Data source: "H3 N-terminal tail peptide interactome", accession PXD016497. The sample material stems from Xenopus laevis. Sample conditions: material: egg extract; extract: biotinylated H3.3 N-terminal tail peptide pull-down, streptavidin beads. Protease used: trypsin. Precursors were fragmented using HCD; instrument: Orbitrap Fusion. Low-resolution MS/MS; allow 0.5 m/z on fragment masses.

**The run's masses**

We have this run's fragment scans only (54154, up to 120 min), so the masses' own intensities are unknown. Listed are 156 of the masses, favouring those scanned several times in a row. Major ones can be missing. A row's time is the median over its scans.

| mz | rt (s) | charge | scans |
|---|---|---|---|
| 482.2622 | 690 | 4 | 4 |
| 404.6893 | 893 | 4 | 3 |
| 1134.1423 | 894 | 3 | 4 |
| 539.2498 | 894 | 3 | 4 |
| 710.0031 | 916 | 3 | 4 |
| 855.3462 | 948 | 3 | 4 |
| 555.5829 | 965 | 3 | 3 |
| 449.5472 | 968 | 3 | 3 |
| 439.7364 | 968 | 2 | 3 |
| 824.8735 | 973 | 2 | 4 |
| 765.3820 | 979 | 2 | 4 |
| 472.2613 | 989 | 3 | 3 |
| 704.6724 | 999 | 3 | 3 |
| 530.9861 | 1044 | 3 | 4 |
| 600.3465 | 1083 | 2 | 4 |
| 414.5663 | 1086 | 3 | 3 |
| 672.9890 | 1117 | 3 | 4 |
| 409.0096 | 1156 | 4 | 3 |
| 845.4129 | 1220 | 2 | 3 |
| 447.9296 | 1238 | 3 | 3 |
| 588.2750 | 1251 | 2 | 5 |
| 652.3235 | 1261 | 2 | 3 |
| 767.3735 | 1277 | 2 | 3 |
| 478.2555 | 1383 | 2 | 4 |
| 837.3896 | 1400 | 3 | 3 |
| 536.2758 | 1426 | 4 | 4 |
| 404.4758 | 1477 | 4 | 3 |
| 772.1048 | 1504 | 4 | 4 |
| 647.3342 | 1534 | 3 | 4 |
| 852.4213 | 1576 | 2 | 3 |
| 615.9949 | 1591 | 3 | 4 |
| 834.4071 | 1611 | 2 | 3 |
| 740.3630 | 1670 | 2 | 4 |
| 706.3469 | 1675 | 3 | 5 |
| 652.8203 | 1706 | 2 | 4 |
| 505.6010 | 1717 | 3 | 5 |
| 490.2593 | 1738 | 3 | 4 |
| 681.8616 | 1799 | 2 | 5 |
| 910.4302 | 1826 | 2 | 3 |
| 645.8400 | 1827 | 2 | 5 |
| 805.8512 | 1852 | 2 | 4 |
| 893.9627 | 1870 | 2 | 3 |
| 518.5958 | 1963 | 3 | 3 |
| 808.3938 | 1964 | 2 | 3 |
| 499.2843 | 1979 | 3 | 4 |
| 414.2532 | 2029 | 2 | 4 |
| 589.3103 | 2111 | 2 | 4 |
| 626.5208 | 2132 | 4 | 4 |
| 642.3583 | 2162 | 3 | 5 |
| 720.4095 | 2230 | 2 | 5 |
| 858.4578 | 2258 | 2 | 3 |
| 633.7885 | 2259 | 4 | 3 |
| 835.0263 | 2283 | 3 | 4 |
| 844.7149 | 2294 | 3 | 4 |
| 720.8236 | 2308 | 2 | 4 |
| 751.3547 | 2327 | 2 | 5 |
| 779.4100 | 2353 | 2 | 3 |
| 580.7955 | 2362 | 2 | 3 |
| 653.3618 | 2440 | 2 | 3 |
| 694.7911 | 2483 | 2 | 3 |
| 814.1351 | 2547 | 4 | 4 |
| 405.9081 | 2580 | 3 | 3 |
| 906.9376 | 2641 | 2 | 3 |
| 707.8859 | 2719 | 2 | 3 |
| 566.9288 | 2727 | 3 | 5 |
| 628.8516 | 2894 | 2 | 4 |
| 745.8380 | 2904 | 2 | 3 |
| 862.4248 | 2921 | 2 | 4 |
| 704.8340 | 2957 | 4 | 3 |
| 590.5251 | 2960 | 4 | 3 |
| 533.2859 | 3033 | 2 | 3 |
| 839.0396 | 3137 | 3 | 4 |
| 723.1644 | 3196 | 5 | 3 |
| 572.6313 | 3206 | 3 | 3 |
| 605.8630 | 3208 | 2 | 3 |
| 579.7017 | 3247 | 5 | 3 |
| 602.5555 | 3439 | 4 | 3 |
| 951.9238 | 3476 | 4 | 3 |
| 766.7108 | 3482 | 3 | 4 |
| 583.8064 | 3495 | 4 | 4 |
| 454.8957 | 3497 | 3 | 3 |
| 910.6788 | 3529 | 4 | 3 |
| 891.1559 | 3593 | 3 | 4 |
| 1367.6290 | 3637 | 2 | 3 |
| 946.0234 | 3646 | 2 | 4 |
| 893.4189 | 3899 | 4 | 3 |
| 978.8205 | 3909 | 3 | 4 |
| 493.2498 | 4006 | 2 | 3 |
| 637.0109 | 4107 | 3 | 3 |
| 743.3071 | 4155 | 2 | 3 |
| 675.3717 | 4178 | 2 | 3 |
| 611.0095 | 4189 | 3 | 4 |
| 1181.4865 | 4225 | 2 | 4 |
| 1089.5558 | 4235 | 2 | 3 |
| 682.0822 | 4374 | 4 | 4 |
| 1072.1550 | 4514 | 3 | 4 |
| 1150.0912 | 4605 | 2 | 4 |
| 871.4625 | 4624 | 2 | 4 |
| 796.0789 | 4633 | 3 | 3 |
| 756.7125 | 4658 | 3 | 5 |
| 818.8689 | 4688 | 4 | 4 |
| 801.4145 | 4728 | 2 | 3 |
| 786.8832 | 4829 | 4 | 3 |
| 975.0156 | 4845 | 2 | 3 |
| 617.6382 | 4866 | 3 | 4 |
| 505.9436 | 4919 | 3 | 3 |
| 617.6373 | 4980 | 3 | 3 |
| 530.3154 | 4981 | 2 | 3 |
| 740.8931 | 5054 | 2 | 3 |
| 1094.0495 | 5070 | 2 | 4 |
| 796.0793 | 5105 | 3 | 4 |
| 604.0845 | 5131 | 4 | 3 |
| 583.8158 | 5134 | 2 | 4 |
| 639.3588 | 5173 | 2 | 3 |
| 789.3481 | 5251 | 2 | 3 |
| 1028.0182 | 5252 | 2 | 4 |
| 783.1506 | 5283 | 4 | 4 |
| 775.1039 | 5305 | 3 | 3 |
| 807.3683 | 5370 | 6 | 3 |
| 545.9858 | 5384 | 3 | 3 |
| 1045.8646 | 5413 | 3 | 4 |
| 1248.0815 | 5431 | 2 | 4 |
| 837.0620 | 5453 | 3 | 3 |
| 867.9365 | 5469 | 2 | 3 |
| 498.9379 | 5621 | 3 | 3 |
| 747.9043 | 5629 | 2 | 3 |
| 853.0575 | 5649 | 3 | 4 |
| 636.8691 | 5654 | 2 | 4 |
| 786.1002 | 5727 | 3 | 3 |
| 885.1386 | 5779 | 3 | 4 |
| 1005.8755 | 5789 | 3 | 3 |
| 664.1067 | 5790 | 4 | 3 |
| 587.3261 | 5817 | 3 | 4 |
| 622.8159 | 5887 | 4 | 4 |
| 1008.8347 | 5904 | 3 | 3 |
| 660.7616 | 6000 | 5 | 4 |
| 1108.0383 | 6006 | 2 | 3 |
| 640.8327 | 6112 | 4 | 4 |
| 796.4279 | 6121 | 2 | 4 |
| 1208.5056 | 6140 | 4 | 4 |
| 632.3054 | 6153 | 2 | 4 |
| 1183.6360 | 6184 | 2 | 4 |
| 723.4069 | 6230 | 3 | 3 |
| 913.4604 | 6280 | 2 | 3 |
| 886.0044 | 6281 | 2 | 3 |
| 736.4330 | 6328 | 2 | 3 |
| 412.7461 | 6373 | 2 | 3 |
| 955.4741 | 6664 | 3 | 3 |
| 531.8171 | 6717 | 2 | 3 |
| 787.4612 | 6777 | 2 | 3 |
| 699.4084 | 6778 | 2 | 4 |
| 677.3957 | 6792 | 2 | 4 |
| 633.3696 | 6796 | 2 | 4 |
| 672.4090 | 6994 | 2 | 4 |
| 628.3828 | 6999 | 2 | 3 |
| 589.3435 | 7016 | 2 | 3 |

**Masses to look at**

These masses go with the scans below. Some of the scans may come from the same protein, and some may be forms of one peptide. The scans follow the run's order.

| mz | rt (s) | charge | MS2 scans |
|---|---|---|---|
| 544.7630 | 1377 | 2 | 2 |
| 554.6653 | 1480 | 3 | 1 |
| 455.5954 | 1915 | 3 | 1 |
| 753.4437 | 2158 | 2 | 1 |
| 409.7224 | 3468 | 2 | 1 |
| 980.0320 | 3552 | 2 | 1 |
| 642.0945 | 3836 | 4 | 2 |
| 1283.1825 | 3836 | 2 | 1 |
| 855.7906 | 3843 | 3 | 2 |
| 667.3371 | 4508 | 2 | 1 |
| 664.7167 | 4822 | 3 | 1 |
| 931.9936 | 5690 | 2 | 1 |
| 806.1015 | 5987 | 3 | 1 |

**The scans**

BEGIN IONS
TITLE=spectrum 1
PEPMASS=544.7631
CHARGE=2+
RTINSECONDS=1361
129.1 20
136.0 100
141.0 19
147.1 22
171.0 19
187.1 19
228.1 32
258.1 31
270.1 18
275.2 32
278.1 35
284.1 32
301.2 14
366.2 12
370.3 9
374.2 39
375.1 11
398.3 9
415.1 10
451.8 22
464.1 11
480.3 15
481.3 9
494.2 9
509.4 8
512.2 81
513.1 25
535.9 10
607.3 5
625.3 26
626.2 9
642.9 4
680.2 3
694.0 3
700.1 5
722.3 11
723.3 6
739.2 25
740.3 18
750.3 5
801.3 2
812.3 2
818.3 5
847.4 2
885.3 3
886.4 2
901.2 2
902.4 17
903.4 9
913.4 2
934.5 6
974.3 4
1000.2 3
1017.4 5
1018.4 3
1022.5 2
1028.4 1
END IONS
First choice: ADYNLPMHK
Assignment confidence: secure
Source protein: Large ribosomal subunit protein uL4B (rpl4-b, P02385) (or a close relative)
Annotation: 147.1 = y1; 284.1 = y2; 415.1 = y3; 512.2 = y4; 625.3 = y5; 739.2 = y6; 370.3 = y6^2; 902.4 = y7; 451.8 = y7^2; 1017.4 = y8; 509.4 = y8^2; 187.1 = b2; 464.1 = b4; 129.1 = y1-18; 494.2 = y4-18; 607.3 = y5-18; 722.3 = y6-17; 885.3 = y7-17; 535.9 = parent-18^2; 136.0 = imm(Y); 513.1 = y4 M+1; 626.2 = y5 M+1; 723.3 = y6-17 M+1; 886.4 = y7-17 M+1; 903.4 = y7 M+1; 1018.4 = y8 M+1

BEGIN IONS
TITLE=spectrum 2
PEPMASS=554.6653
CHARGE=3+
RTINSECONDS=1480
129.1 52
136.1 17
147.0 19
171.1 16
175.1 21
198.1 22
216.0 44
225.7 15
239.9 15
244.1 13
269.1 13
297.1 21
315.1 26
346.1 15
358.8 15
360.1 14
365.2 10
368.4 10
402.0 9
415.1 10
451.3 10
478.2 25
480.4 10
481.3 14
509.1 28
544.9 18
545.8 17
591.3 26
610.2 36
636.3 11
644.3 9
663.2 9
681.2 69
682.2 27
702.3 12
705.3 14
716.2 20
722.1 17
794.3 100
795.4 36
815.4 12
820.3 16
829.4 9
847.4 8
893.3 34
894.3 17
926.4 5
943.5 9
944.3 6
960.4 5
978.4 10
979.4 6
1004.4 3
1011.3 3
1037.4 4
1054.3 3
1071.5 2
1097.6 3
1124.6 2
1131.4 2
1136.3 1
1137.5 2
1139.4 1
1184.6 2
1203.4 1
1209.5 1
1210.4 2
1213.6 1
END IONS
First choice: RHAILQQLENIKAK
Assignment confidence: secure
Source protein: Large ribosomal subunit protein uL4B (rpl4-b, P02385) (or a close relative)
Annotation: 147.0 = y1; 346.1 = y3; 702.3 = y6; 815.4 = y7; 943.5 = y8; 1184.6 = y10; 365.2 = b3; 478.2 = b4; 239.9 = b4^2; 591.3 = b5; 360.1 = b6^2; 847.4 = b7; 960.4 = b8; 481.3 = b8^2; 402.0 = b10^3; 926.4 = y8-17; 415.1 = b7-18^2; 129.1 = a1 or y1-18; 944.3 = y8 M+1

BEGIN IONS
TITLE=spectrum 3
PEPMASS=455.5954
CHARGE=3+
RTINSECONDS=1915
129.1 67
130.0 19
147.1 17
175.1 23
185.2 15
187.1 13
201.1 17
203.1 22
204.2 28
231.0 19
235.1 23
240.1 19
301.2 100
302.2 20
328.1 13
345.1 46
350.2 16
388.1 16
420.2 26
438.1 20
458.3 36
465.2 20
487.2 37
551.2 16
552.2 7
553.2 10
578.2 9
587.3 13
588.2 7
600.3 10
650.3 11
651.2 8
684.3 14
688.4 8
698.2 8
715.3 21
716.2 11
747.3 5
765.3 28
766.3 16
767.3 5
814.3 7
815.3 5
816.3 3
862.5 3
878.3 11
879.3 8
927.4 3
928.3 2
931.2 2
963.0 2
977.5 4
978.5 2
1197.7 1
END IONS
First choice: KQMVIDVLHPGK
Assignment confidence: secure
Source protein: Small ribosomal subunit protein eS24 (rps24, P02377)
Annotation: 147.1 = y1; 204.2 = y2; 301.2 = y3; 438.1 = y4; 551.2 = y5; 650.3 = y6; 765.3 = y7; 878.3 = y8; 977.5 = y9; 388.1 = b3; 487.2 = b4; 600.3 = b5; 715.3 = b6; 814.3 = b7; 927.4 = b8; 187.1 = y2-17; 420.2 = y4-18; 747.3 = y7-18; 240.1 = b2-17; 129.1 = y1-18 or b2^2; 552.2 = y5 M+1; 716.2 = b6 M+1; 766.3 = y7 M+1; 928.3 = b8 M+1; 978.5 = y9 M+1

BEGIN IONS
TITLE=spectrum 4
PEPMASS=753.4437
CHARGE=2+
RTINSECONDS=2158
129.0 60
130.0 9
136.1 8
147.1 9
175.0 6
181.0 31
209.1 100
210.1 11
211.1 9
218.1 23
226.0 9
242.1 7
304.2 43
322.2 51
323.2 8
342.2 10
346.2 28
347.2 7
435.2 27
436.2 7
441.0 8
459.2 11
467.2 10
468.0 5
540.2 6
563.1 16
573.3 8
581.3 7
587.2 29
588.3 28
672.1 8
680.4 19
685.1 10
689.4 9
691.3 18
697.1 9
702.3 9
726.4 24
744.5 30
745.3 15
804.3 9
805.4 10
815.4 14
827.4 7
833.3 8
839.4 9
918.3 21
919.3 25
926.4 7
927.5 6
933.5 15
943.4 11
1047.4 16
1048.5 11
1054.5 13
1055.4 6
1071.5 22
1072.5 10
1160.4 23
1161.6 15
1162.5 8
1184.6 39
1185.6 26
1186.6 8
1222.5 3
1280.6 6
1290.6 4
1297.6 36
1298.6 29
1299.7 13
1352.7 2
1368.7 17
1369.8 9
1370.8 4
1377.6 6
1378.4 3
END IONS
Compared with scan 2, this peptide measures about 156.10 Da lighter. Recurring here: that scan's y1, y3, y6, y7, y8 and y10. Shifted by that mass: scan 2's b3 to 209.1 (b2 here), b4 to 322.2 (b3 here), b5 to 435.2 (b4 here), b7 to 691.3 (b6 here), b8 to 804.3 (b7 here).
First choice: HAILQQLENIKAK
Assignment confidence: secure
Source protein: Large ribosomal subunit protein uL4B (rpl4-b, P02385) (or a close relative)
Annotation: 147.1 = y1; 218.1 = y2; 346.2 = y3; 459.2 = y4; 573.3 = y5; 702.3 = y6; 815.4 = y7; 943.4 = y8; 1071.5 = y9; 1184.6 = y10; 1297.6 = y11; 1368.7 = y12; 685.1 = y12^2; 209.1 = b2; 322.2 = b3; 435.2 = b4; 563.1 = b5; 691.3 = b6; 804.3 = b7; 933.5 = b8; 467.2 = b8^2; 1047.4 = b9; 1160.4 = b10; 680.4 = b12^2; 129.0 = y1-18; 926.4 = y8-17; 1054.5 = y9-17; 1280.6 = y11-17; 304.2 = b3-18; 181.0 = a2; 744.5 = parent-18^2; 436.2 = b4 M+1; 1048.5 = b9 M+1; 1055.4 = y9-17 M+1; 1072.5 = y9 M+1; 1161.6 = b10 M+1; 1185.6 = y10 M+1; 1298.6 = y11 M+1; 1369.8 = y12 M+1

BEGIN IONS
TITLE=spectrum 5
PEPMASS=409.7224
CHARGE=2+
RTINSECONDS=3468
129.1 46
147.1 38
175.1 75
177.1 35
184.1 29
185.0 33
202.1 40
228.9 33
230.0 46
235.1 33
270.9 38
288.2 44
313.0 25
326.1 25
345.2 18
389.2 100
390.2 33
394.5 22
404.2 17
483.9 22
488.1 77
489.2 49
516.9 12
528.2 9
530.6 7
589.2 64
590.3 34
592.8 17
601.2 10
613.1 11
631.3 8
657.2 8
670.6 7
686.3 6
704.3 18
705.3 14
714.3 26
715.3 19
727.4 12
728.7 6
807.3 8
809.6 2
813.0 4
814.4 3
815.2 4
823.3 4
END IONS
First choice: NDTVTIR
Assignment confidence: secure
Source protein: Small ribosomal subunit protein eS24 (rps24, P02377)
Annotation: 175.1 = y1; 288.2 = y2; 389.2 = y3; 488.1 = y4; 589.2 = y5; 704.3 = y6; 230.0 = b2; 686.3 = y6-18; 313.0 = b3-18; 202.1 = a2; 390.2 = y3 M+1

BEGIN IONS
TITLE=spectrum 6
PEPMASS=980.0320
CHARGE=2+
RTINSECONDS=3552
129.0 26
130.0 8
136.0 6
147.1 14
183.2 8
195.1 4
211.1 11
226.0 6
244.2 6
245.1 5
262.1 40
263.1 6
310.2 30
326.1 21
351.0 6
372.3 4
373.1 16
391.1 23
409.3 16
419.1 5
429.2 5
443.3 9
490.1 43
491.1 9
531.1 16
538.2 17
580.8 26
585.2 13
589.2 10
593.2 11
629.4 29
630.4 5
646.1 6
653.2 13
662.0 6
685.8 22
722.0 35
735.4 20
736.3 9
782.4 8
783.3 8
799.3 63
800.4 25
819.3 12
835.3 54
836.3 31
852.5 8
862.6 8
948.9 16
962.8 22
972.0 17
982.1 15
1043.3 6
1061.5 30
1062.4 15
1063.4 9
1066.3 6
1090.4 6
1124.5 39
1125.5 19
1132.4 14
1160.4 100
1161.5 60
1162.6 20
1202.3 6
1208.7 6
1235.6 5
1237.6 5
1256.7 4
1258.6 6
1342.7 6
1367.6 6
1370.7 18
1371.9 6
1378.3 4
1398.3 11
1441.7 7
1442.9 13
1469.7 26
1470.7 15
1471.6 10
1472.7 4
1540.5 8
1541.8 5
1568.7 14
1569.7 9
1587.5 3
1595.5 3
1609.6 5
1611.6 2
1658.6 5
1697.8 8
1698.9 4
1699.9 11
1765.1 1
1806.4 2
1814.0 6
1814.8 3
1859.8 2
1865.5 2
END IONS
First choice: GHRIEEIPEVPLVVEDK
Assignment confidence: secure
Source protein: Large ribosomal subunit protein uL4B (rpl4-b, P02385) (or a close relative)
Annotation: 147.1 = y1; 262.1 = y2; 391.1 = y3; 490.1 = y4; 589.2 = y5; 799.3 = y7; 1124.5 = y10; 1237.6 = y11; 195.1 = b2; 351.0 = b3; 593.2 = b5; 835.3 = b7; 1061.5 = b9; 1160.4 = b10; 580.8 = b10^2; 629.4 = b11^2; 1370.7 = b12; 685.8 = b12^2; 1469.7 = b13; 735.4 = b13^2; 1568.7 = b14; 1697.8 = b15; 129.0 = y1-18; 244.2 = y2-18; 373.1 = y3-18; 782.4 = y7-17; 1043.3 = b9-18; 1342.7 = a12; 1441.7 = a13; 491.1 = y4 M+1; 800.4 = y7 M+1; 836.3 = b7 M+1; 1062.4 = b9 M+1; 1125.5 = y10 M+1; 1161.5 = b10 M+1; 1371.9 = b12 M+1; 1470.7 = b13 M+1; 1569.7 = b14 M+1; 1698.9 = b15 M+1

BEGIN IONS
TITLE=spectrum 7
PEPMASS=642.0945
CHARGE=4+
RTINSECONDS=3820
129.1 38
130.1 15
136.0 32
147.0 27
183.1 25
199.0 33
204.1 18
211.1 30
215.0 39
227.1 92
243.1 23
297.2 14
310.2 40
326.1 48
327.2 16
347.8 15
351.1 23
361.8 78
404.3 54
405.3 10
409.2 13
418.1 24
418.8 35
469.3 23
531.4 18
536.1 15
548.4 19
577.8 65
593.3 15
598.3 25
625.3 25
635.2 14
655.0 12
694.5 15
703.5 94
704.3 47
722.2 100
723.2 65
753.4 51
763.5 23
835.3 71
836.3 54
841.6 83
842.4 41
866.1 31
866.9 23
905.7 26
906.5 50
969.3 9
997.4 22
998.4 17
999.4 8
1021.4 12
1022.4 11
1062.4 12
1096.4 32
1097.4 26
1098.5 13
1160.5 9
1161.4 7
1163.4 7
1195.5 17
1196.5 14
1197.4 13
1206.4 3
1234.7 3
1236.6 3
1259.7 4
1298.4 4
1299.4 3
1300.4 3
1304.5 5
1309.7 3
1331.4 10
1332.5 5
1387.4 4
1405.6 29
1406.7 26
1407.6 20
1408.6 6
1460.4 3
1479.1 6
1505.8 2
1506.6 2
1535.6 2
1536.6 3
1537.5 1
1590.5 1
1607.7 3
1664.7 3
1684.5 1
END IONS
Compared with scan 6, this peptide measures about 606.30 Da heavier. The peaks in common include scan 6's b3, b5, b7, b10 and y1. Moved by the same mass: that scan's y3 to 997.4 (y8 here), y4 to 1096.4 (y9 here), y5 to 1195.5 (y10 here), y7 to 1405.6 (y12 here).
First choice: GHRIEEIPEVPLVVEDKVESYK
Assignment confidence: secure
Source protein: Large ribosomal subunit protein uL4B (rpl4-b, P02385) (or a close relative)
Annotation: 147.0 = y1; 310.2 = y2; 199.0 = y3^2; 625.3 = y5; 753.4 = y6; 997.4 = y8; 1096.4 = y9; 1195.5 = y10; 598.3 = y10^2; 655.0 = y11^2; 1405.6 = y12; 703.5 = y12^2; 469.3 = y12^3; 866.1 = y15^2; 577.8 = y15^3; 351.1 = b3; 593.3 = b5; 297.2 = b5^2; 722.2 = b6; 361.8 = b6^2; 835.3 = b7; 418.1 = b7^2; 531.4 = b9^2; 1160.5 = b10; 129.1 = y1-18; 694.5 = y12-18^2; 136.0 = imm(Y); 998.4 = y8 M+1; 1097.4 = y9 M+1; 1161.4 = b10 M+1; 1196.5 = y10 M+1; 1406.7 = y12 M+1

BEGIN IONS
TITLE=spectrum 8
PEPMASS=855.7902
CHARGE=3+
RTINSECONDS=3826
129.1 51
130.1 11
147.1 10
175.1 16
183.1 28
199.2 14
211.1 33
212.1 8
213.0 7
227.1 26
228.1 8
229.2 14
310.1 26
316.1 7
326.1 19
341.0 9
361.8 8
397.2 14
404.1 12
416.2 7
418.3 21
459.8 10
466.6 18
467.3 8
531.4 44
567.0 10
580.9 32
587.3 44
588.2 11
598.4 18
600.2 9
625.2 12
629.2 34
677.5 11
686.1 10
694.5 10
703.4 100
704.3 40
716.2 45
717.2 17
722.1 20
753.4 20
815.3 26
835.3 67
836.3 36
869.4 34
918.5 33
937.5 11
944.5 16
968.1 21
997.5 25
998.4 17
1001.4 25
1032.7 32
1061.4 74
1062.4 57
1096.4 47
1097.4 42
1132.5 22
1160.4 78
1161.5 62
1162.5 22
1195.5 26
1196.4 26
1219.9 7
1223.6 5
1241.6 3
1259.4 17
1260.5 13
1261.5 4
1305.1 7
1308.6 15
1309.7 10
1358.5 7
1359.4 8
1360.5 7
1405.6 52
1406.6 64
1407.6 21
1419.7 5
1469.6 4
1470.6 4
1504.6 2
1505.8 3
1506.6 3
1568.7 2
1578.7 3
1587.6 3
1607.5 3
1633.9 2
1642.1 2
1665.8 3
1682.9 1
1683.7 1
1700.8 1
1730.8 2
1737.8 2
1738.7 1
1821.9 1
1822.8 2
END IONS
Same neutral mass as scan 7, at another charge and at about the same time. Shared peaks include scan 7's y5, y6, y8, y9, y10, y10^2, y12 and y12^2.
First choice: GHRIEEIPEVPLVVEDKVESYK
Assignment confidence: secure
Source protein: Large ribosomal subunit protein uL4B (rpl4-b, P02385) (or a close relative)
Annotation: 147.1 = y1; 310.1 = y2; 397.2 = y3; 199.2 = y3^2; 625.2 = y5; 753.4 = y6; 997.5 = y8; 1096.4 = y9; 1195.5 = y10; 598.4 = y10^2; 1308.6 = y11; 1405.6 = y12; 703.4 = y12^2; 1504.6 = y13; 1730.8 = y15; 722.1 = b6; 361.8 = b6^2; 835.3 = b7; 418.3 = b7^2; 466.6 = b8^2; 1061.4 = b9; 531.4 = b9^2; 1160.4 = b10; 580.9 = b10^2; 629.2 = b11^2; 686.1 = b12^2; 1469.6 = b13; 1568.7 = b14; 129.1 = y1-18; 694.5 = y12-18^2; 1132.5 = a10; 836.3 = b7 M+1; 998.4 = y8 M+1; 1062.4 = b9 M+1; 1161.5 = b10 M+1; 1309.7 = y11 M+1; 1470.6 = b13 M+1

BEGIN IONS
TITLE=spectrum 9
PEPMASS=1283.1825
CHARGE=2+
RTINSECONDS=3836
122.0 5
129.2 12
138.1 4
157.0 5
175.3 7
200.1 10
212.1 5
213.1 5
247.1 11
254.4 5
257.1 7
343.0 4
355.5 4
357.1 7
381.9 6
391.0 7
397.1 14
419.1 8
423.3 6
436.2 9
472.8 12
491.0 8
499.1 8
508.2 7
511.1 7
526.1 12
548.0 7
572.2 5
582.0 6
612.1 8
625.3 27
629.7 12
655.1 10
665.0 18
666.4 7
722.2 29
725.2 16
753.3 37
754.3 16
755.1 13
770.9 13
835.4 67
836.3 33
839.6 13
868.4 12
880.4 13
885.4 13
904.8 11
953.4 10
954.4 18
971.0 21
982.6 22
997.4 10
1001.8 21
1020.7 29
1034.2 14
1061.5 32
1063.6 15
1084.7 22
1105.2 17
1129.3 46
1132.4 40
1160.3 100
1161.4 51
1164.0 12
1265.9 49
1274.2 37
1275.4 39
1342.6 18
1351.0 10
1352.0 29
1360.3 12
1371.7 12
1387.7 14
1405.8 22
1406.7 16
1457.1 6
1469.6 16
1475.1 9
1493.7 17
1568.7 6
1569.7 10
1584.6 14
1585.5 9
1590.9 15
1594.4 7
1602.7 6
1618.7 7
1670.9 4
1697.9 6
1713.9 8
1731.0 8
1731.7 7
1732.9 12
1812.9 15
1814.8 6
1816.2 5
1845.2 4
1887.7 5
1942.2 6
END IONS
The same neutral mass as scan 7, in a different charge state and at about the same time. Shared peaks include scan 7's b6, b7, y5, y6, y8, y11^2 and y12.
First choice: GHRIEEIPEVPLVVEDKVESYK
Assignment confidence: secure
Source protein: Large ribosomal subunit protein uL4B (rpl4-b, P02385) (or a close relative)
Annotation: 397.1 = y3; 526.1 = y4; 625.3 = y5; 753.3 = y6; 868.4 = y7; 997.4 = y8; 655.1 = y11^2; 1405.8 = y12; 1731.0 = y15; 722.2 = b6; 835.4 = b7; 1061.5 = b9; 1469.6 = b13; 1568.7 = b14; 1697.9 = b15; 1812.9 = b16; 971.0 = b17^2; 1020.7 = b18^2; 508.2 = y4-18; 1387.7 = y12-18; 1713.9 = y15-17; 436.2 = a4; 1274.2 = parent-18^2; 754.3 = y6 M+1; 836.3 = b7 M+1; 1406.7 = y12 M+1

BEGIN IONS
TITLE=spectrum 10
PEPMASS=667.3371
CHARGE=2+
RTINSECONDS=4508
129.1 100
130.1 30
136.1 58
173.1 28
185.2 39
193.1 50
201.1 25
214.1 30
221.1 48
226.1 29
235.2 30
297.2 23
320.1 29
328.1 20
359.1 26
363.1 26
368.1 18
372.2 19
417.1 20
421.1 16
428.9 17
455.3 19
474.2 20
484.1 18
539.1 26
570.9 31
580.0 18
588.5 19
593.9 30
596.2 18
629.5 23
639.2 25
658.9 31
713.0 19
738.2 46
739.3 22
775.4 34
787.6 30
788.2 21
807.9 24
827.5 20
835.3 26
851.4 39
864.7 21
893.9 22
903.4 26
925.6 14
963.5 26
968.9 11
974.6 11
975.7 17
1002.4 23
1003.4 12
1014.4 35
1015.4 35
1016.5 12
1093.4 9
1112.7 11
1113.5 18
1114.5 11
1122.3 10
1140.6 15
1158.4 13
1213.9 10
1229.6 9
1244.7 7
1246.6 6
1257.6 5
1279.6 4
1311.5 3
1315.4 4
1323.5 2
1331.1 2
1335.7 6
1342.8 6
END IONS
First choice: GYVYLVFESEK
Assignment confidence: secure
Source protein: Cytoplasmic polyadenylation element-binding protein 1-A (cpeb1-a, Q91572) (or a close relative)
Annotation: 363.1 = y3; 639.2 = y5; 738.2 = y6; 851.4 = y7; 1014.4 = y8; 1113.5 = y9; 221.1 = b2; 320.1 = b3; 596.2 = b5; 129.1 = y1-18; 474.2 = y4-18; 193.1 = a2; 136.1 = imm(Y); 739.3 = y6 M+1; 1114.5 = y9 M+1

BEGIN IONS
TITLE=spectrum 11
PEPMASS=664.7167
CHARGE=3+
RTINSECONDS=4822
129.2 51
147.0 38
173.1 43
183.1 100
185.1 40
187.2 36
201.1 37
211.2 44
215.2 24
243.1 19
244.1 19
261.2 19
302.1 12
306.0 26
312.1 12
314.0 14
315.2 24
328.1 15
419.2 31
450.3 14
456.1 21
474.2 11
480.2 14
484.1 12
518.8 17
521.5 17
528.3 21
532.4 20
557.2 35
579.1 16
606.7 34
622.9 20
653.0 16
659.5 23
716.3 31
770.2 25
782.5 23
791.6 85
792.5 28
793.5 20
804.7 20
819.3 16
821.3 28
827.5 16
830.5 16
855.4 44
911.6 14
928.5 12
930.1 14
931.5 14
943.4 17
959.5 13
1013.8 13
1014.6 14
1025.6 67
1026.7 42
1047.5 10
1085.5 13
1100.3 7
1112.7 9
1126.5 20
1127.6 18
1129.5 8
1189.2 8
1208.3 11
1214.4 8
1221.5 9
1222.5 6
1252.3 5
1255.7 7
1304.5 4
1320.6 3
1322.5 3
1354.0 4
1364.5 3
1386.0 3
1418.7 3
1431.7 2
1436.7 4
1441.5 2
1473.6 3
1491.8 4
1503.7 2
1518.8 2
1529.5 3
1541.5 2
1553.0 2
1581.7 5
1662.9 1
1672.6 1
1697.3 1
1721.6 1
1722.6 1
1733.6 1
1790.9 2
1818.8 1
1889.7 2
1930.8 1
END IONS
First choice: SLPLPDDKTPLVNQITLK
Assignment confidence: secure
Source protein: MGC52698 protein (utp4.L, Q7ZYP5)
Annotation: 147.0 = y1; 474.2 = y4; 716.3 = y6; 928.5 = y8; 1025.6 = y9; 1126.5 = y10; 419.2 = y11^3; 1581.7 = y14; 791.6 = y14^2; 528.3 = y14^3; 201.1 = b2; 484.1 = b9^2; 1518.8 = b14; 129.2 = y1-18; 243.1 = y2-17; 911.6 = y8-17; 782.5 = y14-18^2; 183.1 = b2-18; 173.1 = a2; 480.2 = a5; 1026.7 = y9 M+1; 1127.6 = y10 M+1

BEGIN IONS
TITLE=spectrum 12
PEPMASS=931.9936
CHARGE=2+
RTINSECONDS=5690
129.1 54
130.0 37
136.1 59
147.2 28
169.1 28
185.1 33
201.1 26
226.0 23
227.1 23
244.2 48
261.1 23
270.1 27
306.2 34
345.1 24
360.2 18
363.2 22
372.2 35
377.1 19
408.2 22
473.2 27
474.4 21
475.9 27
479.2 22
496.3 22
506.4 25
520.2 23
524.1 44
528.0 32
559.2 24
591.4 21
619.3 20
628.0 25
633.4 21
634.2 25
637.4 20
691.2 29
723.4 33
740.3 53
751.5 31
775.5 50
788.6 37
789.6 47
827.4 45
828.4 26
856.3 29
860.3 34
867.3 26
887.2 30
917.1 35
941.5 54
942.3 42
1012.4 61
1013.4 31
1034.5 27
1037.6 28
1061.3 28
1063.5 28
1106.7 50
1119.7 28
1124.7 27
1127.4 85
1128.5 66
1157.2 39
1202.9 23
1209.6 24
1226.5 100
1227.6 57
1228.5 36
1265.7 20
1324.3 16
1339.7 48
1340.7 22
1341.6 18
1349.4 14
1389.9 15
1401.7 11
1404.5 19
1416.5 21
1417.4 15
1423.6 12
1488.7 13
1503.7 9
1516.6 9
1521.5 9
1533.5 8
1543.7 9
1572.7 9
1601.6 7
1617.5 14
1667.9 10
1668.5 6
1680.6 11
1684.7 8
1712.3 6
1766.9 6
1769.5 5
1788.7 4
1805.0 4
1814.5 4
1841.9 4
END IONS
First choice: AFTGFIVDANSPGIQIGR
Assignment confidence: secure
Source protein: Medium-chain specific acyl-CoA dehydrogenase, mitochondrial (acadm.L, Q6DEB8)
Annotation: 345.1 = y3; 473.2 = y4; 740.3 = y7; 827.4 = y8; 941.5 = y9; 1012.4 = y10; 1127.4 = y11; 1226.5 = y12; 1339.7 = y13; 1543.7 = y15; 377.1 = b4; 524.1 = b5; 619.3 = b6-18; 828.4 = y8 M+1; 1013.4 = y10 M+1; 1128.5 = y11 M+1; 1227.6 = y12 M+1; 1340.7 = y13 M+1

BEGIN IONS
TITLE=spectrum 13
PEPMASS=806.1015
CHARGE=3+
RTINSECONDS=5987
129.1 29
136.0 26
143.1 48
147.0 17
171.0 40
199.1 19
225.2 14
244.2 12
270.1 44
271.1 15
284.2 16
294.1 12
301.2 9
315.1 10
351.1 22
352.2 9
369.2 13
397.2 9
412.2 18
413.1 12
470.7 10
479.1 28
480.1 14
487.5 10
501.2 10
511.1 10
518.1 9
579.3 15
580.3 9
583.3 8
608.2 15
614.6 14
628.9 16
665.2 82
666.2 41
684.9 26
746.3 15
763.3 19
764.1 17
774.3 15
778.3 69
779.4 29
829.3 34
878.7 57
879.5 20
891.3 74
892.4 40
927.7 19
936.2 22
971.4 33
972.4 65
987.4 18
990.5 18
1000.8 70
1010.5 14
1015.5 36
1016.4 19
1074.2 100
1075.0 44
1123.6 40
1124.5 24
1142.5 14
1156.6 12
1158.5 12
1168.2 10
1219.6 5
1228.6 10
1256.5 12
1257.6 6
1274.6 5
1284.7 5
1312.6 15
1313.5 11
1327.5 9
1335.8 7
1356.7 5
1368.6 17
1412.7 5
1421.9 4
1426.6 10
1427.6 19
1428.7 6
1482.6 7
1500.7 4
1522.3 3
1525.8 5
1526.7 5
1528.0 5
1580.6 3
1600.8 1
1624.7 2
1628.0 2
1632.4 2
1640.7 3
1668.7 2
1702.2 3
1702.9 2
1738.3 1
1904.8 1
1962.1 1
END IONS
First choice: GIVFEDVRVPAENVLIGEGAGFK
Assignment confidence: secure
Source protein: Medium-chain specific acyl-CoA dehydrogenase, mitochondrial (acadm.L, Q6DEB8)
Annotation: 147.0 = y1; 294.1 = y2; 351.1 = y3; 479.1 = y5; 608.2 = y6; 665.2 = y7; 778.3 = y8; 891.3 = y9; 990.5 = y10; 1500.7 = y15; 829.3 = y16^2; 878.7 = y17^2; 936.2 = y18^2; 1000.8 = y19^2; 1074.2 = y20^2; 1123.6 = y21^2; 171.0 = b2; 270.1 = b3; 1015.5 = b9; 1312.6 = b12; 1426.6 = b13; 1525.8 = b14; 763.3 = b14^2; 129.1 = y1-18; 972.4 = y10-18; 1482.6 = y15-18; 583.3 = b11-18^2; 143.1 = a2; 666.2 = y7 M+1; 779.4 = y8 M+1; 892.4 = y9 M+1; 1016.4 = b9 M+1; 1313.5 = b12 M+1; 1526.7 = b14 M+1

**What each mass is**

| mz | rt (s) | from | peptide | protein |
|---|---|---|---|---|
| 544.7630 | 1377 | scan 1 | ADYNLPMHK | rpl4-b (or a close relative) |
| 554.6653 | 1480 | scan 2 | RHAILQQLENIKAK | rpl4-b (or a close relative) |
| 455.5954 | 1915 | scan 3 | KQMVIDVLHPGK | rps24 |
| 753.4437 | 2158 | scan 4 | HAILQQLENIKAK | rpl4-b (or a close relative) |
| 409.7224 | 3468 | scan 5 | NDTVTIR | rps24 |
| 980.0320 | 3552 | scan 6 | GHRIEEIPEVPLVVEDK | rpl4-b (or a close relative) |
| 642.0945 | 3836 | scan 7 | GHRIEEIPEVPLVVEDKVESYK | rpl4-b (or a close relative) |
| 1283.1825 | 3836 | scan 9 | GHRIEEIPEVPLVVEDKVESYK | rpl4-b (or a close relative) |
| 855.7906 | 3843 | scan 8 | GHRIEEIPEVPLVVEDKVESYK | rpl4-b (or a close relative) |
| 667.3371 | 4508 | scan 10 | GYVYLVFESEK | cpeb1-a (or a close relative) |
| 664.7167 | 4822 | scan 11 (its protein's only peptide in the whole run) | SLPLPDDKTPLVNQITLK | utp4.L (rests on one peptide) |
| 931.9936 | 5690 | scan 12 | AFTGFIVDANSPGIQIGR | acadm.L |
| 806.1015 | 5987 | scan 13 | GIVFEDVRVPAENVLIGEGAGFK | acadm.L |

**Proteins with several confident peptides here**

- Scans 1, 2, 4, 6, 7, 8 and 9: 5 peptides of Large ribosomal subunit protein uL4B (rpl4-b, P02385). These scans cover residues 145-166, 279-287 and 341-354 of its 401 residues. Each could also come from a close relative.
- Scans 3 and 5: 2 peptides of Small ribosomal subunit protein eS24 (rps24, P02377). These scans cover residues 2-8 and 21-32 of its 132 residues.
- Scans 12 and 13: 2 peptides of Medium-chain specific acyl-CoA dehydrogenase, mitochondrial (acadm.L, Q6DEB8). These scans cover residues 220-237 and 251-273 of its 423 residues.